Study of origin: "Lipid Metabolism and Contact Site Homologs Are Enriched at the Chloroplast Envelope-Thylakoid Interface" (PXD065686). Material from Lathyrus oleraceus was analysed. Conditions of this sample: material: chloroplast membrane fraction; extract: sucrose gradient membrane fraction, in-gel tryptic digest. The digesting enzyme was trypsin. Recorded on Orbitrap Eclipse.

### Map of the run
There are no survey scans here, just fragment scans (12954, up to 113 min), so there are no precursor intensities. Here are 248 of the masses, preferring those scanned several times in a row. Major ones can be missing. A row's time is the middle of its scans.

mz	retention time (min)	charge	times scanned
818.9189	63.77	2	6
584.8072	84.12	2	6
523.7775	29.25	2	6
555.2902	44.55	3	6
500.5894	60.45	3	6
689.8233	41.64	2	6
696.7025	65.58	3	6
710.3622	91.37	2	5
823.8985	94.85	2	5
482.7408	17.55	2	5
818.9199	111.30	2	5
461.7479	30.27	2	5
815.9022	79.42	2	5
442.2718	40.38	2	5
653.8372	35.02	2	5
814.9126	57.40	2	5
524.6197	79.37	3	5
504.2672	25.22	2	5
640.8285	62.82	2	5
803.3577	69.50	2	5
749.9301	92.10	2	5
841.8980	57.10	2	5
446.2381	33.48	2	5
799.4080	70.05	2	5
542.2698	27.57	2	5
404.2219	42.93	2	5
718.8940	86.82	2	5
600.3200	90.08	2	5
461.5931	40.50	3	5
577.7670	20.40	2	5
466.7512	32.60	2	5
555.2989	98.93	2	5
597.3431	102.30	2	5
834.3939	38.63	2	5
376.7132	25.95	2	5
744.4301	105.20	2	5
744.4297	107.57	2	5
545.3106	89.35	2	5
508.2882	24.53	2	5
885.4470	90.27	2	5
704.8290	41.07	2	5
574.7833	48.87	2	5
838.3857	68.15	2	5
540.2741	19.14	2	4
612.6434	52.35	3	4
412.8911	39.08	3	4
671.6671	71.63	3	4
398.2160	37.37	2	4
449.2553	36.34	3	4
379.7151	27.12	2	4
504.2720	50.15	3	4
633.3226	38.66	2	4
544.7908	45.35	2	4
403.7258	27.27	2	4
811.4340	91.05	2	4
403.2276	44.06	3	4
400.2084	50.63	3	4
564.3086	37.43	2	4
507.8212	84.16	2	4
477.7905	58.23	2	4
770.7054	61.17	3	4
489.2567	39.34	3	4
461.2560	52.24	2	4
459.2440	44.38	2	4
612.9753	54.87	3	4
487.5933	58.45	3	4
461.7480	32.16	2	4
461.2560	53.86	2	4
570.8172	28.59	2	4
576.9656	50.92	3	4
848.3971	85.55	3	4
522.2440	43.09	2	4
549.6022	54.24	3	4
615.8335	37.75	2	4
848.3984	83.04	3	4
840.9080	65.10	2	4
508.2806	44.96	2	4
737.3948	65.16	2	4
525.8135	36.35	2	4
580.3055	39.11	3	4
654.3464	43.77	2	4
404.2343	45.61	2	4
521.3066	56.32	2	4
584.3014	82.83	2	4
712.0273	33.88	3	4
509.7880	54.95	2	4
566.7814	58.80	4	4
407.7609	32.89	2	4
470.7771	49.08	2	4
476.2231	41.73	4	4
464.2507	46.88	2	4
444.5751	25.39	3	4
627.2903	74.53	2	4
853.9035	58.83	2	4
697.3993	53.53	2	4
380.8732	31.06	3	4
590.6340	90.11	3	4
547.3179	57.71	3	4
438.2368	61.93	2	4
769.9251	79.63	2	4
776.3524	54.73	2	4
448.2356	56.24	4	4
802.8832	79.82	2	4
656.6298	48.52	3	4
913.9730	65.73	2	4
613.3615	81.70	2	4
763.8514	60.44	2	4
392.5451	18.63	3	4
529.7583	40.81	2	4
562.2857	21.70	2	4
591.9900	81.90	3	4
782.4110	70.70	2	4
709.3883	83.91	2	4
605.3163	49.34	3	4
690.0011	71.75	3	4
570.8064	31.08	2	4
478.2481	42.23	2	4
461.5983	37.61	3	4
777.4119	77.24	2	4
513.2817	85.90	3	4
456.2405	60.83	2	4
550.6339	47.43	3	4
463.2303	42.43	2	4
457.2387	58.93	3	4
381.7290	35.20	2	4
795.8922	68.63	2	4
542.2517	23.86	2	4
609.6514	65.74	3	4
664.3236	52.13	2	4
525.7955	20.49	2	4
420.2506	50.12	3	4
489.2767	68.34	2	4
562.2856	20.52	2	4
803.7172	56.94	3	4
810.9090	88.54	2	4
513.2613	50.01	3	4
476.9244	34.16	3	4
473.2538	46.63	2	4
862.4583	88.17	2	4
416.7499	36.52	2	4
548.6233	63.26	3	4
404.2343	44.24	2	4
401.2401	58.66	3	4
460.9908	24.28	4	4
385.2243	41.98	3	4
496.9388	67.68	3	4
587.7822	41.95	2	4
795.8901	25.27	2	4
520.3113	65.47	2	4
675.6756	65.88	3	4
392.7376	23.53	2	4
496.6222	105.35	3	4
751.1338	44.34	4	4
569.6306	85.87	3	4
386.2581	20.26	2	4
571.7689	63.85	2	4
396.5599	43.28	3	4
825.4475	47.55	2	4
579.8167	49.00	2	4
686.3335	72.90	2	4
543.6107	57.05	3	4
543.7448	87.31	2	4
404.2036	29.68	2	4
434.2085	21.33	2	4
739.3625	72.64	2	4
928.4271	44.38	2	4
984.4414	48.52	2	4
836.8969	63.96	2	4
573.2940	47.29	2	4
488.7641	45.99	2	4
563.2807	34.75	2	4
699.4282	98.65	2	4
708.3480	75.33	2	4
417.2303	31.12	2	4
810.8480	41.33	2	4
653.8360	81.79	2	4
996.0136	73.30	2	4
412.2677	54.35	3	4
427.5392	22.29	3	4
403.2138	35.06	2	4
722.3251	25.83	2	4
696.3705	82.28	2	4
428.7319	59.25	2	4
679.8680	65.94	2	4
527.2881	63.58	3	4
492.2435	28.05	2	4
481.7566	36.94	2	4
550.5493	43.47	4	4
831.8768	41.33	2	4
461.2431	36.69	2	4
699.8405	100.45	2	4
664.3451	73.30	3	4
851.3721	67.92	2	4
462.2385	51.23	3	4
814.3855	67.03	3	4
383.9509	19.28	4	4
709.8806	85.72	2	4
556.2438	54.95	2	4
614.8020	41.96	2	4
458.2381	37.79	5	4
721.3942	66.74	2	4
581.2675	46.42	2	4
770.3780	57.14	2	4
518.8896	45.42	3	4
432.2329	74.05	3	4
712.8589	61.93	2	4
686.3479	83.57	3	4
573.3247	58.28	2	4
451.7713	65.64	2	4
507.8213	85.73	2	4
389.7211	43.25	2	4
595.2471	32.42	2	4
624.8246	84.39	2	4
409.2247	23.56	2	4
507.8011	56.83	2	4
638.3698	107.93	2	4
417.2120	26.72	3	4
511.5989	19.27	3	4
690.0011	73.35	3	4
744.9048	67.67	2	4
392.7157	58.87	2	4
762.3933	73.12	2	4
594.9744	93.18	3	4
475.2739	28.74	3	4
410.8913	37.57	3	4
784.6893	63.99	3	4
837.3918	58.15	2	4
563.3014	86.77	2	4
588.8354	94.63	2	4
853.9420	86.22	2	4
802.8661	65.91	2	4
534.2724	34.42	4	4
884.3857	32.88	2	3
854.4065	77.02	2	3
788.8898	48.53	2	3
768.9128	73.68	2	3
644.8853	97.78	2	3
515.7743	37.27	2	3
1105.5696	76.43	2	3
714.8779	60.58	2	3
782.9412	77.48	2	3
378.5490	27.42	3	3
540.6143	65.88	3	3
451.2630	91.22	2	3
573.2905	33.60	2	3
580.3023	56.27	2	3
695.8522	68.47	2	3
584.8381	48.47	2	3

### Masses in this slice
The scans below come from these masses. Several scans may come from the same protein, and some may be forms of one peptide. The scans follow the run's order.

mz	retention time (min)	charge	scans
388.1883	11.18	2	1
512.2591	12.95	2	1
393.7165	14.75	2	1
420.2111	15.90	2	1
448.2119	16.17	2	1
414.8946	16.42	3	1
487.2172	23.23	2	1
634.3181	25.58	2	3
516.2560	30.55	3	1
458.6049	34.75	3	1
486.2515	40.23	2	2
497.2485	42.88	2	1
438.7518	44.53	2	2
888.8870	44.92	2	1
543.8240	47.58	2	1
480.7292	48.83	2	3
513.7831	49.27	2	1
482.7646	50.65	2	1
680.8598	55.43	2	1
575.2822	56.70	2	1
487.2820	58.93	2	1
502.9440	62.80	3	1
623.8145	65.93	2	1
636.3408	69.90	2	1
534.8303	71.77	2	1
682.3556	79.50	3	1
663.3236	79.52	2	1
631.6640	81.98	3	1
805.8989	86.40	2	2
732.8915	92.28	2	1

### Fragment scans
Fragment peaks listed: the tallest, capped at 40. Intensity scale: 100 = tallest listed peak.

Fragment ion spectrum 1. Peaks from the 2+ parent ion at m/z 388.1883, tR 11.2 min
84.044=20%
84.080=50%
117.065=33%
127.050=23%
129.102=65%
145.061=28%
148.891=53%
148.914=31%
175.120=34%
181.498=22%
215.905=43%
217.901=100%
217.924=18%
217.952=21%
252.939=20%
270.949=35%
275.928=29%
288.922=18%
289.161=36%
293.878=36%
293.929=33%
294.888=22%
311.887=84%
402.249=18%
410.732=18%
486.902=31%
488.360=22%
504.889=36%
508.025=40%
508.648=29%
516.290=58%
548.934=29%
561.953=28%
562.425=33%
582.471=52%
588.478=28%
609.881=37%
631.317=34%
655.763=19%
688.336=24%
Potential peptides:
* SGDNLNR | 0.99
From: glyceraldehyde-3-phosphate dehydrogenase (NADP(+)) (phosphorylating) (KIW84_050286, A0A9D4WKT7)
Annotation:
m/z 117.065: a2
m/z 127.050: b2-H2O
m/z 145.061: b2
m/z 175.120: y1
m/z 289.161: y2
m/z 402.249: y3
m/z 516.290: y4
m/z 631.317: y5
m/z 688.336: y6

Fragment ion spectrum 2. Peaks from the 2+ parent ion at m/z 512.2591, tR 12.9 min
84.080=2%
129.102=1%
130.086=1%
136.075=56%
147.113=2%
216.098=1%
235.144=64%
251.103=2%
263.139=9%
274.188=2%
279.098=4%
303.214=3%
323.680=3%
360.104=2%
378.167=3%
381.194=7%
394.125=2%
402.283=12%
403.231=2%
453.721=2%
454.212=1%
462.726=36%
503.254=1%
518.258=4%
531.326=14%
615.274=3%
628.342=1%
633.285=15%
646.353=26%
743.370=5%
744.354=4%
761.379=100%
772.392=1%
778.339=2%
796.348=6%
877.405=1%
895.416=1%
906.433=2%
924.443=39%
Potential peptides:
* VYDDEVRK | 0.99
From: Ribulose bisphosphate carboxylase/oxygenase activase, chloroplastic (KIW84_053606, A0A9D5AH20)
Annotation:
m/z 84.080: Imm-K-NH3
m/z 129.102: y1-H2O
m/z 130.086: y1-NH3
m/z 136.075: Imm-Y
m/z 147.113: y1
m/z 235.144: a2
m/z 251.103: YD-CO internal
m/z 263.139: b2
m/z 279.098: YD internal
m/z 303.214: y2
m/z 323.680: y5++
m/z 360.104: DDE internal
m/z 378.167: b3
m/z 381.194: y6++
m/z 394.125: YDD internal
m/z 402.283: y3
m/z 453.721: y7-H2O++
m/z 454.212: y7-NH3++
m/z 462.726: y7++
m/z 503.254: prec-H2O++
m/z 531.326: y4
m/z 628.342: y5-H2O
m/z 646.353: y5
m/z 743.370: y6-H2O
m/z 744.354: y6-NH3
m/z 761.379: y6
m/z 877.405: b7
m/z 906.433: y7-H2O
m/z 924.443: y7

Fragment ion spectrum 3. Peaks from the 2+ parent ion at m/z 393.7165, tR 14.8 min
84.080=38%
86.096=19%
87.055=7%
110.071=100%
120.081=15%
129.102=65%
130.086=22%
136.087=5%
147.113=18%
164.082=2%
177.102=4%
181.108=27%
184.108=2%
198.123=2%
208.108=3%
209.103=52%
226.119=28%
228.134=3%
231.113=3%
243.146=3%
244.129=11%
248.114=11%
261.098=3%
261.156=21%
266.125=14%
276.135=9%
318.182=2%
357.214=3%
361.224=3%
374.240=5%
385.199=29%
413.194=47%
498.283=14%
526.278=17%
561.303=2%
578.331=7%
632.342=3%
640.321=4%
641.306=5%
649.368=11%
Potential peptides:
* HAGFLNK | 0.99
From: magnesium-protoporphyrin IX monomethyl ester (oxidative) cyclase (KIW84_032779, A0A9D4XUV2)
Annotation:
m/z 84.080: Imm-K-NH3
m/z 86.096: Imm-L/I
m/z 87.055: Imm-N
m/z 110.071: Imm-H
m/z 120.081: Imm-F
m/z 129.102: y1-H2O
m/z 130.086: y1-NH3
m/z 147.113: y1
m/z 181.108: a2
m/z 209.103: b2
m/z 228.134: LN internal
m/z 243.146: y2-H2O
m/z 244.129: y2-NH3
m/z 248.114: b3-H2O
m/z 261.156: y2
m/z 266.125: b3
m/z 276.135: AGF internal
m/z 318.182: GFL internal
m/z 357.214: y3-NH3
m/z 374.240: y3
m/z 385.199: prec-NH3++
m/z 413.194: b4
m/z 498.283: a5
m/z 526.278: b5
m/z 561.303: y5-NH3
m/z 578.331: y5
m/z 632.342: y6-NH3
m/z 640.321: b6
m/z 649.368: y6

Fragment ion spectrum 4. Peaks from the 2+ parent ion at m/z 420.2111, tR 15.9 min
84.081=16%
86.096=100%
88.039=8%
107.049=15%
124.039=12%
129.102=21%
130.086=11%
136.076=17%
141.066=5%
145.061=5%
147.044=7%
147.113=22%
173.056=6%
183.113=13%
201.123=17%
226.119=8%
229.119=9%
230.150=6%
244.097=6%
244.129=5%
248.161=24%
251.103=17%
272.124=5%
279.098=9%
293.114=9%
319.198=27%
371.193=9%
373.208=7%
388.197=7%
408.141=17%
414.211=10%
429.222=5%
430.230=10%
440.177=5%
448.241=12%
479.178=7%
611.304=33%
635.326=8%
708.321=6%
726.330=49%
Potential peptides:
* IDYEATK | 0.99
From: Divinyl chlorophyllide a 8-vinyl-reductase, chloroplastic (KIW84_015046, A0A9D5H074)
Annotation:
m/z 84.081: Imm-K-NH3
m/z 86.096: Imm-L/I
m/z 88.039: Imm-D
m/z 129.102: y1-H2O
m/z 130.086: y1-NH3
m/z 136.076: Imm-Y
m/z 147.113: y1
m/z 201.123: a2
m/z 229.119: b2
m/z 230.150: y2-H2O
m/z 248.161: y2
m/z 251.103: DY-CO internal
m/z 279.098: DY internal
m/z 293.114: YE internal
m/z 319.198: y3
m/z 408.141: DYE internal
m/z 430.230: y4-H2O
m/z 448.241: y4
m/z 479.178: DYEA internal
m/z 611.304: y5
m/z 708.321: y6-H2O
m/z 726.330: y6

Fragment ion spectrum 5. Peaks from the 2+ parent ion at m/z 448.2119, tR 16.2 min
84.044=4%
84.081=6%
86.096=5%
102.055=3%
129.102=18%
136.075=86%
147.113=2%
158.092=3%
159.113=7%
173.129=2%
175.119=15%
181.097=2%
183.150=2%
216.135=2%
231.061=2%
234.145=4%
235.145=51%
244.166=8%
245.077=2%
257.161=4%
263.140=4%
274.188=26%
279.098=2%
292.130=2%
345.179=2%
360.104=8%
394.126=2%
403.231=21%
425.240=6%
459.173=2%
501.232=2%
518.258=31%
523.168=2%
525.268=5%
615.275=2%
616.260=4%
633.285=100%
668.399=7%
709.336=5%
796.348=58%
Relative to scan 2, the neutral mass is about 128.09 Da lighter. Shared peaks include scan 2's b2. Shifted by that mass: scan 2's y2 to 175.119 (y1 here), y3 to 274.188 (y2 here), y4 to 403.231 (y3 here), y5 to 518.258 (y4 here), y6 to 633.285 (y5 here).
Potential peptides:
* VYDDEVR | 0.99
From: Ribulose bisphosphate carboxylase/oxygenase activase, chloroplastic (KIW84_053606, A0A9D5AH20)
Annotation:
m/z 84.044: Imm-E-H2O
m/z 102.055: Imm-E
m/z 136.075: Imm-Y
m/z 158.092: y1-NH3
m/z 175.119: y1
m/z 231.061: DD internal
m/z 235.145: a2
m/z 245.077: DE internal
m/z 257.161: y2-NH3
m/z 263.140: b2
m/z 274.188: y2
m/z 279.098: YD internal
m/z 360.104: DDE internal
m/z 394.126: YDD internal
m/z 403.231: y3
m/z 459.173: DDEV internal
m/z 501.232: y4-NH3
m/z 518.258: y4
m/z 523.168: YDDE internal
m/z 615.275: y5-H2O
m/z 616.260: y5-NH3
m/z 633.285: y5
m/z 796.348: y6

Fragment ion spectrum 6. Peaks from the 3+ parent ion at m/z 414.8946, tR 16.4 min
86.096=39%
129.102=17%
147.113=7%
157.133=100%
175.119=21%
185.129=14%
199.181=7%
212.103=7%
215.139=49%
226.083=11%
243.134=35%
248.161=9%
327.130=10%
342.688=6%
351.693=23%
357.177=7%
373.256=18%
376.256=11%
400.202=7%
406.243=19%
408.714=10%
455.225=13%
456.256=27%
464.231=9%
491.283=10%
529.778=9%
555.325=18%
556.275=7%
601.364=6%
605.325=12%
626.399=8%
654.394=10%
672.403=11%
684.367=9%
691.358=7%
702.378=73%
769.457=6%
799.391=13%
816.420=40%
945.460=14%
Potential peptides:
* AILENPNDKTK | 0.99
From: cytochrome-b5 reductase (KIW84_032865, A0A9D4XYP2)
Annotation:
m/z 86.096: Imm-L/I
m/z 129.102: y1-H2O
m/z 147.113: y1
m/z 157.133: a2
m/z 185.129: b2
m/z 212.103: NP internal
m/z 215.139: LE-CO internal
m/z 243.134: LE internal
m/z 248.161: y2
m/z 327.130: PND internal
m/z 342.688: y6-H2O++
m/z 351.693: y6++
m/z 357.177: LEN internal
m/z 376.256: y3
m/z 400.202: y7-NH3++
m/z 408.714: y7++
m/z 455.225: PNDK internal
m/z 464.231: y8-H2O++
m/z 491.283: y4
m/z 529.778: y9++
m/z 556.275: PNDKT internal
m/z 605.325: y5
m/z 684.367: y6-H2O
m/z 702.378: y6
m/z 799.391: y7-NH3
m/z 816.420: y7
m/z 945.460: y8

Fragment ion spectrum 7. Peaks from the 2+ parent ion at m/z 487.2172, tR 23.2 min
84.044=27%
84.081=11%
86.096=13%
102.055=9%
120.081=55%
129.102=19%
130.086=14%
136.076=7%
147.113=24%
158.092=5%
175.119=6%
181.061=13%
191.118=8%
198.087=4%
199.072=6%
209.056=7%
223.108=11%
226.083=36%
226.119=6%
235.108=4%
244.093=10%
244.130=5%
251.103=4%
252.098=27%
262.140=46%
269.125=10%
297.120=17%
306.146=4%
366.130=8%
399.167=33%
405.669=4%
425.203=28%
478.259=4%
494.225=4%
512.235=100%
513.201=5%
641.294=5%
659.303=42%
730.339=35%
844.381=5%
Potential peptides:
* ENAFSYDK | 0.99
From: Cytochrome P450 97B1, chloroplastic (CYP97B1, Q43078)
Annotation:
m/z 84.044: Imm-E-H2O
m/z 84.081: Imm-K-NH3
m/z 102.055: a1
m/z 120.081: Imm-F
m/z 129.102: y1-H2O
m/z 130.086: y1-NH3
m/z 136.076: Imm-Y
m/z 147.113: y1
m/z 223.108: SY-CO internal
m/z 226.083: b2-H2O
m/z 235.108: FS internal
m/z 244.093: b2
m/z 244.130: y2-H2O
m/z 251.103: SY internal
m/z 262.140: y2
m/z 297.120: b3-H2O
m/z 306.146: AFS internal
m/z 366.130: SYD internal
m/z 425.203: y3
m/z 494.225: y4-H2O
m/z 512.235: y4
m/z 513.201: FSYD internal
m/z 641.294: y5-H2O
m/z 659.303: y5
m/z 730.339: y6
m/z 844.381: y7

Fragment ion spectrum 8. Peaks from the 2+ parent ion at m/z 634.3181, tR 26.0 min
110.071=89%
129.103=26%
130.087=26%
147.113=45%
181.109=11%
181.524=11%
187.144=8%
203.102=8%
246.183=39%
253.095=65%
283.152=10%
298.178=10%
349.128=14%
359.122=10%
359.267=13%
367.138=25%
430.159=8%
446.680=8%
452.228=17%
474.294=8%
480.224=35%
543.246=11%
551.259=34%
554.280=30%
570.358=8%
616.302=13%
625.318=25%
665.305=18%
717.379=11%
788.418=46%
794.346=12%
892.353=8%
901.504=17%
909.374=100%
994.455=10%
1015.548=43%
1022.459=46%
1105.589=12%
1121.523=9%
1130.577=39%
Potential peptides:
* HDNIANEDIVK | 0.99
From: Ribulose bisphosphate carboxylase/oxygenase activase, chloroplastic (KIW84_053606, A0A9D5AH20)
Annotation:
m/z 110.071: Imm-H
m/z 129.103: y1-H2O
m/z 130.087: y1-NH3
m/z 147.113: y1
m/z 246.183: y2
m/z 253.095: b2
m/z 349.128: b3-H2O
m/z 359.122: NED internal
m/z 359.267: y3
m/z 367.138: b3
m/z 430.159: ANED internal
m/z 446.680: b8-NH3++
m/z 452.228: a4
m/z 474.294: y4
m/z 480.224: b4
m/z 551.259: b5
m/z 625.318: prec-H2O++
m/z 665.305: b6
m/z 717.379: y6
m/z 788.418: y7
m/z 794.346: b7
m/z 892.353: b8-NH3
m/z 901.504: y8
m/z 909.374: b8
m/z 1015.548: y9
m/z 1022.459: b9
m/z 1121.523: b10
m/z 1130.577: y10

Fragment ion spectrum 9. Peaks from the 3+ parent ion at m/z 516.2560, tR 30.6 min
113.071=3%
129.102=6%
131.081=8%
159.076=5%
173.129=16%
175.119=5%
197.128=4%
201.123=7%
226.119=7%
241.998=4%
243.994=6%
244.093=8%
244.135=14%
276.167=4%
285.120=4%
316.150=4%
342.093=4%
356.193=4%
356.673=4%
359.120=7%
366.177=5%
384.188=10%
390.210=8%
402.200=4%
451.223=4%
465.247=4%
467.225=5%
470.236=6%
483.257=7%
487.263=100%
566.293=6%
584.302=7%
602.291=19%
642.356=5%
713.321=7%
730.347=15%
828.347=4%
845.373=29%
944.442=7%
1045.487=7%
Potential peptides: none found
Seems to contain ions of: GTGSVVTVDQDPNTR (3+, m/z 515.92): b2 159.076, y1 175.119, y2 276.167, y3 390.210, b5 402.200, y4 487.263, y5 602.291, y6 730.347, y7 845.373, y8 944.442, y9 1045.487

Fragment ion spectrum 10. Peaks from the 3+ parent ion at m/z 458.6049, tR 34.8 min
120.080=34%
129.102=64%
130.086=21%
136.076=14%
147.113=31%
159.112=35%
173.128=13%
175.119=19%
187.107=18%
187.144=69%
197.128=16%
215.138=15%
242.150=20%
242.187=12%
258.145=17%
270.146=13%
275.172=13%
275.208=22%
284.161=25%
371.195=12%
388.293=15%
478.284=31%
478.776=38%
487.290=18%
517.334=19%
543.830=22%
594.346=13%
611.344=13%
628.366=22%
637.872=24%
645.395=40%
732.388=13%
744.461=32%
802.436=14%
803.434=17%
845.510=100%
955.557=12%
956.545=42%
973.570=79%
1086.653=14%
Potential peptides:
* VSTIQTVQELKK | 0.99
From: peptidylprolyl isomerase (KIW84_075608, A0A9D5A039)
Annotation:
m/z 129.102: y1-H2O
m/z 130.086: y1-NH3
m/z 147.113: y1
m/z 159.112: a2
m/z 187.107: b2
m/z 187.144: TI-CO internal
m/z 197.128: TI-H2O internal
m/z 215.138: TI internal
m/z 242.150: IQ internal
m/z 242.187: LK internal
m/z 270.146: b3-H2O
m/z 275.208: y2
m/z 371.195: QEL internal
m/z 388.293: y3
m/z 478.284: y8-H2O++
m/z 478.776: y8-NH3++
m/z 487.290: y8++
m/z 517.334: y4
m/z 543.830: y9++
m/z 628.366: y5-NH3
m/z 637.872: y11++
m/z 645.395: y5
m/z 744.461: y6
m/z 845.510: y7
m/z 955.557: y8-H2O
m/z 956.545: y8-NH3
m/z 973.570: y8
m/z 1086.653: y9

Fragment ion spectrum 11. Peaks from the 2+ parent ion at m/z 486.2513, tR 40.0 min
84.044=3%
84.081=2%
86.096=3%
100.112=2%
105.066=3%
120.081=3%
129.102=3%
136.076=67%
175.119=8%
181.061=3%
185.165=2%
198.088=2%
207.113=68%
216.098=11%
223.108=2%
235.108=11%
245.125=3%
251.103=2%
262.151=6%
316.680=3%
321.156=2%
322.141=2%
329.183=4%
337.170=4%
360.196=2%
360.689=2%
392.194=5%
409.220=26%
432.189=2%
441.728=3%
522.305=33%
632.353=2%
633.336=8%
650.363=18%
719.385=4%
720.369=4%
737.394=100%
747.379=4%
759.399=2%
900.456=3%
Potential peptides:
* AYSQIFSR | 0.99
From: chlorophyll(ide) b reductase (KIW84_044602, A0A9D5AQL5)
Annotation:
m/z 84.044: Imm-Q-NH3
m/z 86.096: Imm-L/I
m/z 120.081: Imm-F
m/z 136.076: Imm-Y
m/z 175.119: y1
m/z 198.088: SQ-H2O internal
m/z 207.113: a2
m/z 216.098: SQ internal
m/z 223.108: YS-CO internal
m/z 235.108: b2
m/z 245.125: y2-NH3
m/z 251.103: YS internal
m/z 262.151: y2
m/z 316.680: y5-H2O++
m/z 322.141: b3
m/z 329.183: SQI internal
m/z 360.196: y6-H2O++
m/z 360.689: y6-NH3++
m/z 392.194: y3-NH3
m/z 409.220: y3
m/z 432.189: b4-H2O
m/z 441.728: y7-H2O++
m/z 522.305: y4
m/z 632.353: y5-H2O
m/z 633.336: y5-NH3
m/z 650.363: y5
m/z 719.385: y6-H2O
m/z 720.369: y6-NH3
m/z 737.394: y6
m/z 900.456: y7

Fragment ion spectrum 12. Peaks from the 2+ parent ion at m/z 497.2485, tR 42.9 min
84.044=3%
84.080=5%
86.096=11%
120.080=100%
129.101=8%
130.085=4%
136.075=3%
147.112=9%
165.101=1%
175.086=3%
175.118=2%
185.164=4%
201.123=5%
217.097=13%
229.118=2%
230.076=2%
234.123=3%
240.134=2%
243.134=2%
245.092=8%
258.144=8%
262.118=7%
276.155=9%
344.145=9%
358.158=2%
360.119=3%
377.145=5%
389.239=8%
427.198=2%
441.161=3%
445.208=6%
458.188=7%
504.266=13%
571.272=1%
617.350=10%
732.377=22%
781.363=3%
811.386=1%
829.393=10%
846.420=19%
Potential peptides:
* FNDLDIEK | 0.99
From: G domain-containing protein (KIW84_061688, A0A9D5A791)
Annotation:
m/z 84.044: Imm-E-H2O
m/z 84.080: Imm-K-NH3
m/z 86.096: Imm-L/I
m/z 120.080: Imm-F
m/z 129.101: y1-H2O
m/z 130.085: y1-NH3
m/z 147.112: y1
m/z 201.123: DL-CO internal
m/z 229.118: DL internal
m/z 230.076: ND internal
m/z 234.123: a2
m/z 243.134: IE internal
m/z 245.092: b2-NH3
m/z 258.144: y2-H2O
m/z 262.118: b2
m/z 276.155: y2
m/z 344.145: DLD internal
m/z 358.158: DIE internal
m/z 360.119: b3-NH3
m/z 377.145: b3
m/z 389.239: y3
m/z 458.188: NDLD internal
m/z 504.266: y4
m/z 617.350: y5
m/z 732.377: y6
m/z 829.393: y7-NH3
m/z 846.420: y7

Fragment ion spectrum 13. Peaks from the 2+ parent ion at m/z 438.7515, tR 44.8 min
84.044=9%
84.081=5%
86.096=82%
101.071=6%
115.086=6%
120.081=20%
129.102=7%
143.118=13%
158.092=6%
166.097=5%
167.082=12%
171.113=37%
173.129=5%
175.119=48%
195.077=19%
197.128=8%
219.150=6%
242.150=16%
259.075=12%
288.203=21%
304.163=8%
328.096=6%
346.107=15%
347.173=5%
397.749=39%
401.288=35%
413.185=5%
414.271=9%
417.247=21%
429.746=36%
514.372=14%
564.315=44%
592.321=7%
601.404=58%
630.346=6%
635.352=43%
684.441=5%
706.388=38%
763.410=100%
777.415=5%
Potential peptides:
* LGAAFIER | 0.99
From: Aspartate aminotransferase (KIW84_060753, A0A9D4W2A0)
Annotation:
m/z 84.044: Imm-E-H2O
m/z 86.096: Imm-L/I
m/z 120.081: Imm-F
m/z 143.118: a2
m/z 158.092: y1-NH3
m/z 171.113: b2
m/z 175.119: y1
m/z 242.150: b3
m/z 304.163: y2
m/z 347.173: GAAF internal
m/z 417.247: y3
m/z 429.746: prec-H2O++
m/z 564.315: y4
m/z 635.352: y5
m/z 706.388: y6
m/z 763.410: y7

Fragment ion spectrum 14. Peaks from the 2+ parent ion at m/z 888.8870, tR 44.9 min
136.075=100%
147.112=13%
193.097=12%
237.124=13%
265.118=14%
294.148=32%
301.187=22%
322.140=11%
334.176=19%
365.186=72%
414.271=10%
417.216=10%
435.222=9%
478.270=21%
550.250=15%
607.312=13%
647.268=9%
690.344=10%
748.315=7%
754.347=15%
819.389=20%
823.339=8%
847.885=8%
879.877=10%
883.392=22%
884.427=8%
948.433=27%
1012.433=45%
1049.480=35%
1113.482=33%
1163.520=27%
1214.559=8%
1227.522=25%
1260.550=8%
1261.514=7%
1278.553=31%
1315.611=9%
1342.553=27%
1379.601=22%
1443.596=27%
Potential peptides:
* LGYTDNTEEM[Oxidation]EIAM[Oxidation]K | 0.99
From: Uncharacterized protein (KIW84_020886, A0A9D5B382)
Annotation:
m/z 136.075: Imm-Y
m/z 147.112: y1
m/z 237.124: YT-CO internal
m/z 265.118: YT internal
m/z 294.148: y2
m/z 301.187: y3-CH4SO
m/z 322.140: GYT internal
m/z 334.176: b3
m/z 365.186: y3
m/z 414.271: y4-CH4SO
m/z 417.216: b4-H2O
m/z 435.222: b4
m/z 478.270: y4
m/z 550.250: b5
m/z 607.312: y5
m/z 647.268: b6-NH3
m/z 690.344: y6-CH4SO
m/z 748.315: b7-NH3
m/z 754.347: y6
m/z 819.389: y7-CH4SO
m/z 823.339: y14-H2O++
m/z 879.877: prec-H2O++
m/z 883.392: y7
m/z 948.433: y8-CH4SO
m/z 1012.433: y8
m/z 1049.480: y9-CH4SO
m/z 1113.482: y9
m/z 1163.520: y10-CH4SO
m/z 1227.522: y10
m/z 1278.553: y11-CH4SO
m/z 1342.553: y11
m/z 1379.601: y12-CH4SO
m/z 1443.596: y12

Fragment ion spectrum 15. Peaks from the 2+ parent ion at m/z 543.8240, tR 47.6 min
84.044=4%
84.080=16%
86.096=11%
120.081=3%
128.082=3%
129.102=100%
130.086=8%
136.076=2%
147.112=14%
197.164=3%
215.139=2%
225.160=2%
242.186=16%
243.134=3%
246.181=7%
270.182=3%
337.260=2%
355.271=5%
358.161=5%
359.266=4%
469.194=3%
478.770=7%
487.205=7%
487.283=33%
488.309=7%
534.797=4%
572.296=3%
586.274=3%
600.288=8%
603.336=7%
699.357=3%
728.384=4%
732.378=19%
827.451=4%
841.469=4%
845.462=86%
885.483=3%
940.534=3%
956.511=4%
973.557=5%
Potential peptides:
* LKLEDELVK | 0.99
From: Divinyl chlorophyllide a 8-vinyl-reductase, chloroplastic (KIW84_015046, A0A9D5H074)
Annotation:
m/z 84.044: Imm-E-H2O
m/z 84.080: Imm-K-NH3
m/z 86.096: Imm-L/I
m/z 129.102: y1-H2O
m/z 130.086: y1-NH3
m/z 147.112: y1
m/z 215.139: LE-CO internal
m/z 225.160: b2-NH3
m/z 242.186: b2
m/z 243.134: LE internal
m/z 246.181: y2
m/z 337.260: b3-H2O
m/z 355.271: b3
m/z 358.161: LED internal
m/z 359.266: y3
m/z 478.770: y8-NH3++
m/z 487.205: LEDE internal
m/z 487.283: y8++
m/z 488.309: y4
m/z 603.336: y5
m/z 728.384: b6
m/z 732.378: y6
m/z 827.451: y7-H2O
m/z 841.469: b7
m/z 845.462: y7
m/z 940.534: b8
m/z 973.557: y8

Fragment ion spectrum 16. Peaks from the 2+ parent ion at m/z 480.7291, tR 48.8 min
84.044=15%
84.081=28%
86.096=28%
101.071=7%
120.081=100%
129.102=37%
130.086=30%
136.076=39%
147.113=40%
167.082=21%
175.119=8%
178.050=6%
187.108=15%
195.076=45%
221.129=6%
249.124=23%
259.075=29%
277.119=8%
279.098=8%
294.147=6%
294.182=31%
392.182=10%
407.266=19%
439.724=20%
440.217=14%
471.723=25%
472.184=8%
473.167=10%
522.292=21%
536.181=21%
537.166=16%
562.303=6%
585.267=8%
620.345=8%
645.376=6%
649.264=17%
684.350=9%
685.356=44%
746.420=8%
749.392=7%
Potential peptides:
* QM[Oxidation]YDLFK | 0.99
From: Uncharacterized protein (KIW84_020886, A0A9D5B382)
Annotation:
m/z 84.044: Imm-Q-NH3
m/z 84.081: Imm-K-NH3
m/z 86.096: Imm-L/I
m/z 101.071: a1
m/z 120.081: Imm-F
m/z 129.102: y1-H2O
m/z 130.086: y1-NH3
m/z 136.076: Imm-Y
m/z 147.113: y1
m/z 259.075: b2-NH3
m/z 279.098: YD internal
m/z 294.182: y2
m/z 392.182: YDL internal
m/z 407.266: y3
m/z 471.723: prec-H2O++
m/z 522.292: y4
m/z 536.181: b4-H2O
m/z 537.166: b4-NH3
m/z 649.264: b5-H2O
m/z 685.356: y5

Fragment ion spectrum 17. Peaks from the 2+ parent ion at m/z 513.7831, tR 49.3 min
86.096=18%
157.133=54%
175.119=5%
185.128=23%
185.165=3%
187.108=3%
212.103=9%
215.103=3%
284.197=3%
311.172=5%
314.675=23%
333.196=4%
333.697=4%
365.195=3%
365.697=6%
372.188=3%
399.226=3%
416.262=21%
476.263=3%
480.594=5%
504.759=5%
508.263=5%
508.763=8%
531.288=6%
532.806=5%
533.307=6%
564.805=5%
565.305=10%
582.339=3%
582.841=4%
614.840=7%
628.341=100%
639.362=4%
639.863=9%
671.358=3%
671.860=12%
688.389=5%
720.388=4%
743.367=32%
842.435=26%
Potential peptides:
* ALVDPDGALR | 0.99
From: Zeta-carotene desaturase (KIW84_063968, A0A9D5A5I4)
Annotation:
m/z 86.096: Imm-L/I
m/z 157.133: a2
m/z 175.119: y1
m/z 185.128: b2
m/z 187.108: VD-CO internal
m/z 215.103: VD internal
m/z 284.197: b3
m/z 314.675: y6++
m/z 372.188: y7++
m/z 399.226: b4
m/z 416.262: y4
m/z 531.288: y5
m/z 628.341: y6
m/z 743.367: y7
m/z 842.435: y8

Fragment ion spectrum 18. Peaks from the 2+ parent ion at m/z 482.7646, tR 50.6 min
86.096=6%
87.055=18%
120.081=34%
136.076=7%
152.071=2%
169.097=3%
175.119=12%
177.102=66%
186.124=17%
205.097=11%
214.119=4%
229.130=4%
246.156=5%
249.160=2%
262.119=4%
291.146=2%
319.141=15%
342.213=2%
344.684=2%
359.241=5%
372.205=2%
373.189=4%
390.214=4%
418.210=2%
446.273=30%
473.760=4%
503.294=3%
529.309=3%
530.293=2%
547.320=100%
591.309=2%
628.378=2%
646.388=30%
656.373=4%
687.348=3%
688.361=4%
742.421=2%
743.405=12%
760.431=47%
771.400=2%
Potential peptides:
* GFNVTSIAR | 0.99
From: Divinyl chlorophyllide a 8-vinyl-reductase, chloroplastic (KIW84_015046, A0A9D5H074)
Annotation:
m/z 86.096: Imm-L/I
m/z 87.055: Imm-N
m/z 120.081: Imm-F
m/z 175.119: y1
m/z 177.102: a2
m/z 186.124: NV-CO internal
m/z 205.097: b2
m/z 214.119: NV internal
m/z 229.130: y2-NH3
m/z 246.156: y2
m/z 262.119: FN internal
m/z 291.146: a3
m/z 319.141: b3
m/z 342.213: y3-NH3
m/z 359.241: y3
m/z 372.205: y7-NH3++
m/z 390.214: a4
m/z 418.210: b4
m/z 446.273: y4
m/z 473.760: prec-H2O++
m/z 529.309: y5-H2O
m/z 530.293: y5-NH3
m/z 547.320: y5
m/z 628.378: y6-H2O
m/z 646.388: y6
m/z 742.421: y7-H2O
m/z 743.405: y7-NH3
m/z 760.431: y7

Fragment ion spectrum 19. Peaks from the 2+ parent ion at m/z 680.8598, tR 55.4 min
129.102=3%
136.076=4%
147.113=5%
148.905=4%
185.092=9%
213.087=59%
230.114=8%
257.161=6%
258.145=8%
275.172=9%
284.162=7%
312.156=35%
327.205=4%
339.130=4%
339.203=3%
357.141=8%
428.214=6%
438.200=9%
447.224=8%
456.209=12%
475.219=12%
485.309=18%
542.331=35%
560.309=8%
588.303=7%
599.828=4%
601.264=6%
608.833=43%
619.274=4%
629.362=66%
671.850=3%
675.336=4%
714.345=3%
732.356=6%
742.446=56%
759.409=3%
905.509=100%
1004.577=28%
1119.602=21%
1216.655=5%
Potential peptides:
* GSPDVYLSGPIQK | 0.99
From: Zeta-carotene desaturase (KIW84_063968, A0A9D5A5I4)
Annotation:
m/z 129.102: y1-H2O
m/z 136.076: Imm-Y
m/z 147.113: y1
m/z 185.092: SP internal
m/z 213.087: PD internal
m/z 257.161: y2-H2O
m/z 258.145: y2-NH3
m/z 275.172: y2
m/z 312.156: PDV internal
m/z 339.130: b4-H2O
m/z 339.203: PIQ internal
m/z 357.141: b4
m/z 428.214: a5
m/z 438.200: b5-H2O
m/z 456.209: b5
m/z 475.219: PDVY internal
m/z 485.309: y4
m/z 542.331: y5
m/z 560.309: y10++
m/z 588.303: PDVYL internal
m/z 599.828: y11-H2O++
m/z 601.264: b6-H2O
m/z 608.833: y11++
m/z 619.274: b6
m/z 629.362: y6
m/z 671.850: prec-H2O++
m/z 675.336: PDVYLS internal
m/z 714.345: b7-H2O
m/z 732.356: b7
m/z 742.446: y7
m/z 905.509: y8
m/z 1004.577: y9
m/z 1119.602: y10
m/z 1216.655: y11

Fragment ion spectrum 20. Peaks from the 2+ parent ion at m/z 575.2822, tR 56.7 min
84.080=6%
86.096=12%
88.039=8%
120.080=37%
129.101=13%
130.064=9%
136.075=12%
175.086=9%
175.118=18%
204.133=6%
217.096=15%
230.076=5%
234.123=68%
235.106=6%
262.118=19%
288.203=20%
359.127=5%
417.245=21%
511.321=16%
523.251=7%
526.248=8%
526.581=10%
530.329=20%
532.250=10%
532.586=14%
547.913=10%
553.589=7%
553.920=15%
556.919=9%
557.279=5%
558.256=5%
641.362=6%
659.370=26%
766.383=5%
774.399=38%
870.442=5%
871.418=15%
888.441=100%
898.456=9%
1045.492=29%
Potential peptides:
* NFNDEIELR | 0.99
From: Altered inheritance of mitochondria protein 32 (KIW84_035263, A0A9D4Y389)
Annotation:
m/z 86.096: Imm-L/I
m/z 88.039: Imm-D
m/z 120.080: Imm-F
m/z 175.118: y1
m/z 230.076: ND internal
m/z 234.123: a2
m/z 262.118: b2
m/z 288.203: y2
m/z 417.245: y3
m/z 530.329: y4
m/z 641.362: y5-H2O
m/z 659.370: y5
m/z 774.399: y6
m/z 871.418: y7-NH3
m/z 888.441: y7

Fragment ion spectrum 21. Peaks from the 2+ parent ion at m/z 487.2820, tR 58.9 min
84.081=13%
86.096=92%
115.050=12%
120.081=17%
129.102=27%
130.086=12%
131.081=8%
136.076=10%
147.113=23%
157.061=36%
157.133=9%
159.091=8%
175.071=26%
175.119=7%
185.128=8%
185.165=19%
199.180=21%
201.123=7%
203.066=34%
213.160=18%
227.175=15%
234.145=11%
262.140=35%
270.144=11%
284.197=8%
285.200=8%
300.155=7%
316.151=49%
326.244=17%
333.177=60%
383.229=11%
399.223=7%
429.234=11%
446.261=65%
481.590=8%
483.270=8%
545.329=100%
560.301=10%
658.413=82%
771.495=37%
Potential peptides:
* SDLLVIADK | 0.99
From: Plastid transcriptionally active 6 (KIW84_052575, A0A9D5AFF5)
Annotation:
m/z 84.081: Imm-K-NH3
m/z 86.096: Imm-L/I
m/z 129.102: y1-H2O
m/z 130.086: y1-NH3
m/z 147.113: y1
m/z 157.133: IA-CO internal
m/z 175.071: a2
m/z 185.128: IA internal
m/z 185.165: LV-CO internal
m/z 199.180: LL-CO internal
m/z 203.066: b2
m/z 213.160: LV internal
m/z 227.175: LL internal
m/z 262.140: y2
m/z 284.197: VIA internal
m/z 300.155: IAD internal
m/z 316.151: b3
m/z 326.244: LLV internal
m/z 333.177: y3
m/z 399.223: VIAD internal
m/z 429.234: b4
m/z 446.261: y4
m/z 545.329: y5
m/z 658.413: y6
m/z 771.495: y7

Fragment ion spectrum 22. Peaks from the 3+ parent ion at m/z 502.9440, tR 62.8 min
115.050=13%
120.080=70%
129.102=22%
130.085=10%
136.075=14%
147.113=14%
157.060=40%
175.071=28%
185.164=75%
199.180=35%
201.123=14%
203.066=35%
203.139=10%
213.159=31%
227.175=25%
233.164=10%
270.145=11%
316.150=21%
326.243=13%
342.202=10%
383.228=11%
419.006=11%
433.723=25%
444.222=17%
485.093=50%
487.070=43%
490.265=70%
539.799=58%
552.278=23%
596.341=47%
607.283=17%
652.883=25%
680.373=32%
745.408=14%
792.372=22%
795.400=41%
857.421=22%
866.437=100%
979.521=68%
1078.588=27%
Compared with scan 21, this peptide measures about 533.26 Da heavier. Recurring here: scan 21's b2, b3 and y1. Moved by the same mass: that scan's y2 to 795.400 (y7 here), y3 to 866.437 (y8 here), y4 to 979.521 (y9 here), y5 to 1078.588 (y10 here).
Potential peptides:
* SDLLVIADKGNSFK | 0.99
From: Plastid transcriptionally active 6 (KIW84_052575, A0A9D5AFF5)
Annotation:
m/z 120.080: Imm-F
m/z 129.102: y1-H2O
m/z 130.085: y1-NH3
m/z 147.113: y1
m/z 175.071: a2
m/z 185.164: LV-CO internal
m/z 199.180: LL-CO internal
m/z 203.066: b2
m/z 213.159: LV internal
m/z 227.175: LL internal
m/z 316.150: b3
m/z 326.243: LLV internal
m/z 342.202: DLL internal
m/z 433.723: y8++
m/z 490.265: y9++
m/z 539.799: y10++
m/z 552.278: y5
m/z 596.341: y11++
m/z 652.883: y12++
m/z 680.373: y6
m/z 795.400: y7
m/z 866.437: y8
m/z 979.521: y9
m/z 1078.588: y10

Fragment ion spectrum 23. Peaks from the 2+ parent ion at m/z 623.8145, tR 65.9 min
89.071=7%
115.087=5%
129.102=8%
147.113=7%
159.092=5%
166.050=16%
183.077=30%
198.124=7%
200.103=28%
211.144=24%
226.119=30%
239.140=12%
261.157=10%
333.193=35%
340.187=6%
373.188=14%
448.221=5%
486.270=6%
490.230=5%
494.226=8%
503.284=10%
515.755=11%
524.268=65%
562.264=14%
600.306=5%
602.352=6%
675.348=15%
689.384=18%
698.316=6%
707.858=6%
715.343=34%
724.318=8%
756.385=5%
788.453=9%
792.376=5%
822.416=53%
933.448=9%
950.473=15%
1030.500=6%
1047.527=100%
Potential peptides:
* AQPQFLNDWK | 0.99
From: magnesium-protoporphyrin IX monomethyl ester (oxidative) cyclase (KIW84_032779, A0A9D4XUV2)
Annotation:
m/z 129.102: y1-H2O
m/z 147.113: y1
m/z 159.092: Imm-W
m/z 183.077: b2-NH3
m/z 198.124: QP-CO internal
m/z 200.103: b2
m/z 226.119: QP internal
m/z 333.193: y2
m/z 373.188: PQF internal
m/z 448.221: y3
m/z 486.270: PQFL internal
m/z 490.230: FLND internal
m/z 515.755: y8-NH3++
m/z 524.268: y8++
m/z 562.264: y4
m/z 675.348: y5
m/z 715.343: PQFLND internal
m/z 822.416: y6
m/z 933.448: y7-NH3
m/z 950.473: y7
m/z 1030.500: y8-NH3
m/z 1047.527: y8

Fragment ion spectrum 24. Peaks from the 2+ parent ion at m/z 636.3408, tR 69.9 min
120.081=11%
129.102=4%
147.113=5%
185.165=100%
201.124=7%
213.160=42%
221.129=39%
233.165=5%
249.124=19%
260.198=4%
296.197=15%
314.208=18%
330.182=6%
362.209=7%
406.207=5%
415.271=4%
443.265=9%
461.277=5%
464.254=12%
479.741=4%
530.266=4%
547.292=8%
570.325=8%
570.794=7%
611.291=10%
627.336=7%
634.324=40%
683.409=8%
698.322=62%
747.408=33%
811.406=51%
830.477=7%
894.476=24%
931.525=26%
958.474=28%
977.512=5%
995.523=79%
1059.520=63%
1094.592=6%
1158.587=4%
Potential peptides:
* IVTFLSM[Oxidation]GM[Oxidation]LK | 0.99
From: Variant 2 (KIW84_020221, A0A9D4Y6L2)
Annotation:
m/z 120.081: Imm-F
m/z 129.102: y1-H2O
m/z 147.113: y1
m/z 185.165: a2
m/z 201.124: VT internal
m/z 213.160: b2
m/z 221.129: TF-CO internal
m/z 249.124: TF internal
m/z 260.198: y2
m/z 296.197: b3-H2O
m/z 314.208: b3
m/z 362.209: TFL internal
m/z 406.207: y7++
m/z 443.265: b4-H2O
m/z 461.277: b4
m/z 464.254: y4
m/z 479.741: y8++
m/z 530.266: y9++
m/z 547.292: y5-CH4SO
m/z 570.794: y10-H2O++
m/z 611.291: y5
m/z 627.336: prec-H2O++
m/z 634.324: y6-CH4SO
m/z 698.322: y6
m/z 747.408: y7-CH4SO
m/z 811.406: y7
m/z 894.476: y8-CH4SO
m/z 958.474: y8
m/z 995.523: y9-CH4SO
m/z 1059.520: y9
m/z 1094.592: y10-CH4SO
m/z 1158.587: y10

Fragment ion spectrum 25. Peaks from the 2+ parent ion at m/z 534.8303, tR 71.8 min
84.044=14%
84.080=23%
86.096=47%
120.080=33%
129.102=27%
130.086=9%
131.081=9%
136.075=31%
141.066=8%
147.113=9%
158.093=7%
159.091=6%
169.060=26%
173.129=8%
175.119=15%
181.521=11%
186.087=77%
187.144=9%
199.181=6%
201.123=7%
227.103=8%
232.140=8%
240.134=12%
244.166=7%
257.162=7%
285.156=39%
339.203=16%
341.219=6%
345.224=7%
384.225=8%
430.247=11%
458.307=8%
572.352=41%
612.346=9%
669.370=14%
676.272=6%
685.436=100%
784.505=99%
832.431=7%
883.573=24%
Potential peptides:
* ANVVINLIGR | 0.99
From: NAD-dependent epimerase/dehydratase domain-containing protein (KIW84_061756, A0A9D4W523)
Annotation:
m/z 86.096: Imm-L/I
m/z 158.093: a2
m/z 169.060: b2-NH3
m/z 175.119: y1
m/z 186.087: b2
m/z 232.140: y2
m/z 257.162: a3
m/z 285.156: b3
m/z 341.219: INL internal
m/z 345.224: y3
m/z 384.225: b4
m/z 458.307: y4
m/z 572.352: y5
m/z 685.436: y6
m/z 784.505: y7
m/z 883.573: y8

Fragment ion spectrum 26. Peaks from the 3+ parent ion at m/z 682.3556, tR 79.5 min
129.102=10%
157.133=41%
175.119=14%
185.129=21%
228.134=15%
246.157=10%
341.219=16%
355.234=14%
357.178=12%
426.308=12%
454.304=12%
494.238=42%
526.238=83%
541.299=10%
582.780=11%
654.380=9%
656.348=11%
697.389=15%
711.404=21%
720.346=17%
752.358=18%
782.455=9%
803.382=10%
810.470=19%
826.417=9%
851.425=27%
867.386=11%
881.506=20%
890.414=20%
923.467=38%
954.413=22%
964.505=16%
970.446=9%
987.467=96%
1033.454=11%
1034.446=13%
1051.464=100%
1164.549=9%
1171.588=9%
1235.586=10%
Potential peptides:
* ALLGVAEGVALPSM[Oxidation]NNM[Oxidation]VAR | 0.99
From: Anion transporter 4 (KIW84_021909, A0A9D4Y936)
Annotation:
m/z 157.133: a2
m/z 175.119: y1
m/z 185.129: b2
m/z 228.134: GVA internal
m/z 246.157: y2
m/z 341.219: LGVA internal
m/z 355.234: b4
m/z 357.178: GVAE internal
m/z 426.308: a5
m/z 454.304: b5
m/z 494.238: y9-CH4SO++
m/z 526.238: y9++
m/z 582.780: y10++
m/z 654.380: b7
m/z 656.348: y6-CH4SO
m/z 711.404: b8
m/z 720.346: y6
m/z 752.358: y14-NH3++
m/z 803.382: y7-CH4SO
m/z 810.470: b9
m/z 867.386: y7
m/z 881.506: b10
m/z 890.414: y8-CH4SO
m/z 954.413: y8
m/z 987.467: y9-CH4SO
m/z 1033.454: y9-H2O
m/z 1034.446: y9-NH3
m/z 1051.464: y9
m/z 1164.549: y10
m/z 1171.588: y11-CH4SO
m/z 1235.586: y11

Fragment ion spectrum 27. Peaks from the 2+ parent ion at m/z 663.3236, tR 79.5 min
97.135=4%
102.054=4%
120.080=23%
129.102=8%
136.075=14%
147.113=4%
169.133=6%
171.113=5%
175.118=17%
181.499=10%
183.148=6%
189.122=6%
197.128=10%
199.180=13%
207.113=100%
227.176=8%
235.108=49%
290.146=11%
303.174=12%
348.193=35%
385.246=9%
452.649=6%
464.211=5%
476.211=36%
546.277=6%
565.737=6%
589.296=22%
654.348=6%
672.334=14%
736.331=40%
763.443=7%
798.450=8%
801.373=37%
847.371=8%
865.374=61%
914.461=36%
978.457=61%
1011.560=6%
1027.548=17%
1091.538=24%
Potential peptides:
* SFLLEM[Oxidation]LGEDR | 0.99
From: peptidylprolyl isomerase (KIW84_075608, A0A9D5A039)
Annotation:
m/z 102.054: Imm-E
m/z 120.080: Imm-F
m/z 171.113: LG internal
m/z 175.118: y1
m/z 199.180: LL-CO internal
m/z 207.113: a2
m/z 227.176: LL internal
m/z 235.108: b2
m/z 290.146: y2
m/z 348.193: b3
m/z 476.211: y4
m/z 546.277: y9++
m/z 589.296: y5
m/z 672.334: y6-CH4SO
m/z 736.331: y6
m/z 801.373: y7-CH4SO
m/z 847.371: y7-H2O
m/z 865.374: y7
m/z 914.461: y8-CH4SO
m/z 978.457: y8
m/z 1027.548: y9-CH4SO
m/z 1091.538: y9

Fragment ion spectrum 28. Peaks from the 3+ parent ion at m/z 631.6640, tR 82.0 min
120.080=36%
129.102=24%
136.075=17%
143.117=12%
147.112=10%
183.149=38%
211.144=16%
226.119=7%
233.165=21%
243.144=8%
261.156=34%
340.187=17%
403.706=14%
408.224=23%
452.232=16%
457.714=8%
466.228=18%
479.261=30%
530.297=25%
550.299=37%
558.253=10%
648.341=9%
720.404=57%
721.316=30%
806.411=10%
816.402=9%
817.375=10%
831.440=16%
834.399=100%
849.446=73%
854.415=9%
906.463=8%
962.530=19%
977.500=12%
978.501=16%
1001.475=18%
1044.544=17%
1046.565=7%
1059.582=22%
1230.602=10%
Potential peptides:
* GENKEYLPIEGLAAFNK | 0.99
From: Aspartate aminotransferase (KIW84_060753, A0A9D4W2A0)
Annotation:
m/z 120.080: Imm-F
m/z 129.102: y1-H2O
m/z 136.075: Imm-Y
m/z 147.112: y1
m/z 183.149: LP-CO internal
m/z 211.144: LP internal
m/z 243.144: y2-H2O
m/z 261.156: y2
m/z 340.187: PIE internal
m/z 408.224: y3
m/z 457.714: b8-NH3++
m/z 466.228: b8++
m/z 479.261: y4
m/z 530.297: y10++
m/z 550.299: y5
m/z 558.253: b5
m/z 720.404: y7
m/z 721.316: b6
m/z 817.375: b7-NH3
m/z 831.440: y8-H2O
m/z 834.399: b7
m/z 849.446: y8
m/z 962.530: y9
m/z 1044.544: b9
m/z 1059.582: y10
m/z 1230.602: b11

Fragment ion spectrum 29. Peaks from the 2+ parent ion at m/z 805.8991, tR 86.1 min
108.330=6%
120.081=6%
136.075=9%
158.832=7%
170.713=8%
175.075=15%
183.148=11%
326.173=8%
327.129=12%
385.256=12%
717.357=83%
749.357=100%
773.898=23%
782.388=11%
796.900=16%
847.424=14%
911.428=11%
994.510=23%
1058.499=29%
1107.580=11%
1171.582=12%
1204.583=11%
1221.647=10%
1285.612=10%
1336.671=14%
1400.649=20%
Potential peptides:
* EPTVNHAIVC[Carbamidomethyl]DDLK | 0.60
* none of these | 0.40
From: ABC transporter A member 7 (KIW84_041692, A0A9D4XAL4), if the peptide is right
Annotation:
m/z 749.357: b7
m/z 796.900: prec-H2O++

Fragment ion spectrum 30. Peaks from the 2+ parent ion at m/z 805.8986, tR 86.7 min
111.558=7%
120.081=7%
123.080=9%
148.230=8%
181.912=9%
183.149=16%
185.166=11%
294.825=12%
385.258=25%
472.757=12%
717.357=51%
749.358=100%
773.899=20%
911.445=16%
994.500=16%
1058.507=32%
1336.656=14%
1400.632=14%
Potential peptides:
* EPTVNHAIVC[Carbamidomethyl]DDLK | 0.60
* none of these | 0.40
From: ABC transporter A member 7 (KIW84_041692, A0A9D4XAL4), if the peptide is right
Annotation:
m/z 749.358: b7

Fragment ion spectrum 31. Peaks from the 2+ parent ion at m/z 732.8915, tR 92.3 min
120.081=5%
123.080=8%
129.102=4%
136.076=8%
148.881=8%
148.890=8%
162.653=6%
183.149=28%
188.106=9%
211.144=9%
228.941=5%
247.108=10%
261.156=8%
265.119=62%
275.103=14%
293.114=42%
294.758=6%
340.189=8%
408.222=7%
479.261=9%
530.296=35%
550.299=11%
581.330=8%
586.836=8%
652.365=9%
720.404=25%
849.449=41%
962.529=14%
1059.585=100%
Compared with scan 28, the neutral mass is about 428.20 Da lighter. Recurring here: scan 28's y3, y4, y5, y7, y8, y9, y10 and y10++. Moved by the same mass: that scan's b6 to 293.114 (b2 here).
Potential peptides:
* EYLPIEGLAAFNK | 0.99
From: Aspartate aminotransferase (KIW84_060753, A0A9D4W2A0)
Annotation:
m/z 120.081: Imm-F
m/z 129.102: y1-H2O
m/z 136.076: Imm-Y
m/z 183.149: LP-CO internal
m/z 211.144: LP internal
m/z 261.156: y2
m/z 265.119: a2
m/z 275.103: b2-H2O
m/z 293.114: b2
m/z 340.189: PIE internal
m/z 408.222: y3
m/z 479.261: y4
m/z 530.296: y10++
m/z 550.299: y5
m/z 581.330: PIEGLA internal
m/z 586.836: y11++
m/z 720.404: y7
m/z 849.449: y8
m/z 962.529: y9
m/z 1059.585: y10

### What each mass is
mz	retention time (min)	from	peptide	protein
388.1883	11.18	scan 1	SGDNLNR	glyceraldehyde-3-phosphate dehydrogenase (NADP(+)) (phosphorylating) (A0A9D4WKT7)
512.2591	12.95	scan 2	VYDDEVRK	Ribulose bisphosphate carboxylase/oxygenase activase, chloroplastic (A0A9D5AH20)
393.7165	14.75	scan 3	HAGFLNK	magnesium-protoporphyrin IX monomethyl ester (oxidative) cyclase (A0A9D4XUV2)
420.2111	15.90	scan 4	IDYEATK	Divinyl chlorophyllide a 8-vinyl-reductase, chloroplastic (A0A9D5H074)
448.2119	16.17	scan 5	VYDDEVR	Ribulose bisphosphate carboxylase/oxygenase activase, chloroplastic (A0A9D5AH20)
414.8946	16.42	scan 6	AILENPNDKTK	cytochrome-b5 reductase (A0A9D4XYP2)
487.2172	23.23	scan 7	ENAFSYDK	CYP97B1
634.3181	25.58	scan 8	HDNIANEDIVK	Ribulose bisphosphate carboxylase/oxygenase activase, chloroplastic (A0A9D5AH20)
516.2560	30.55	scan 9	unknown	-
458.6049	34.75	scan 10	VSTIQTVQELKK	peptidylprolyl isomerase (A0A9D5A039)
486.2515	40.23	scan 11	AYSQIFSR	chlorophyll(ide) b reductase (A0A9D5AQL5)
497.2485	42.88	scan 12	FNDLDIEK	G domain-containing protein (A0A9D5A791)
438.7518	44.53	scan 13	LGAAFIER	Aspartate aminotransferase (A0A9D4W2A0)
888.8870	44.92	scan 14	LGYTDNTEEM[Oxidation]EIAM[Oxidation]K	Uncharacterized protein (A0A9D5B382)
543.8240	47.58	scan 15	LKLEDELVK	Divinyl chlorophyllide a 8-vinyl-reductase, chloroplastic (A0A9D5H074)
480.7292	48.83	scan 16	QM[Oxidation]YDLFK	Uncharacterized protein (A0A9D5B382)
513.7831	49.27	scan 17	ALVDPDGALR	Zeta-carotene desaturase (A0A9D5A5I4)
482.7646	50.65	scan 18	GFNVTSIAR	Divinyl chlorophyllide a 8-vinyl-reductase, chloroplastic (A0A9D5H074)
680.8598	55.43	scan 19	GSPDVYLSGPIQK	Zeta-carotene desaturase (A0A9D5A5I4)
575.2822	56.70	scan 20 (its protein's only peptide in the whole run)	NFNDEIELR	Altered inheritance of mitochondria protein 32 (A0A9D4Y389) (rests on one peptide)
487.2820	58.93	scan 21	SDLLVIADK	Plastid transcriptionally active 6 (A0A9D5AFF5)
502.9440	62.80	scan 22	SDLLVIADKGNSFK	Plastid transcriptionally active 6 (A0A9D5AFF5)
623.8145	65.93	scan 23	AQPQFLNDWK	magnesium-protoporphyrin IX monomethyl ester (oxidative) cyclase (A0A9D4XUV2)
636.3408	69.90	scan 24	IVTFLSM[Oxidation]GM[Oxidation]LK	Variant 2 (A0A9D4Y6L2)
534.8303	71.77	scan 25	ANVVINLIGR	NAD-dependent epimerase/dehydratase domain-containing protein (A0A9D4W523)
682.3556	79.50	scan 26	ALLGVAEGVALPSM[Oxidation]NNM[Oxidation]VAR	Anion transporter 4 (A0A9D4Y936)
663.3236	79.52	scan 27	SFLLEM[Oxidation]LGEDR	peptidylprolyl isomerase (A0A9D5A039)
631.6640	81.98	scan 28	GENKEYLPIEGLAAFNK	Aspartate aminotransferase (A0A9D4W2A0)
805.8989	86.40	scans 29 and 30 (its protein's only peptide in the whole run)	EPTVNHAIVC[Carbamidomethyl]DDLK (uncertain)	ABC transporter A member 7 (A0A9D4XAL4), if the peptide is right (rests on one peptide)
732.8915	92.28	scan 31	EYLPIEGLAAFNK	Aspartate aminotransferase (A0A9D4W2A0)

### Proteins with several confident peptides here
- Scans 2, 5 and 8: 3 peptides of Ribulose bisphosphate carboxylase/oxygenase activase, chloroplastic (KIW84_053606, A0A9D5AH20). These scans cover residues 414-424 and 444-451 of its 527 residues.
- Scans 3 and 23: 2 peptides of magnesium-protoporphyrin IX monomethyl ester (oxidative) cyclase (KIW84_032779, A0A9D4XUV2). These scans cover residues 173-179 and 264-273 of its 404 residues.
- Scans 4, 15 and 18: 3 peptides of Divinyl chlorophyllide a 8-vinyl-reductase, chloroplastic (KIW84_015046, A0A9D5H074). These scans cover residues 156-164, 229-235 and 269-277 of its 477 residues.
- Scans 10 and 27: 2 peptides of peptidylprolyl isomerase (KIW84_075608, A0A9D5A039). These scans cover residues 141-151 and 181-192 of its 211 residues.
- Scans 13, 28 and 31: 3 peptides of Aspartate aminotransferase (KIW84_060753, A0A9D4W2A0). These scans cover residues 114-130 and 163-170 of its 456 residues.
- Scans 14 and 16: 2 peptides of Uncharacterized protein (KIW84_020886, A0A9D5B382). These scans cover residues 277-283 and 427-441 of its 578 residues.
- Scans 17 and 19: 2 peptides of Zeta-carotene desaturase (KIW84_063968, A0A9D5A5I4). These scans cover residues 206-215 and 284-296 of its 576 residues.
- Scans 21 and 22: 2 peptides of Plastid transcriptionally active 6 (KIW84_052575, A0A9D5AFF5). These scans cover residues 265-278 of its 320 residues.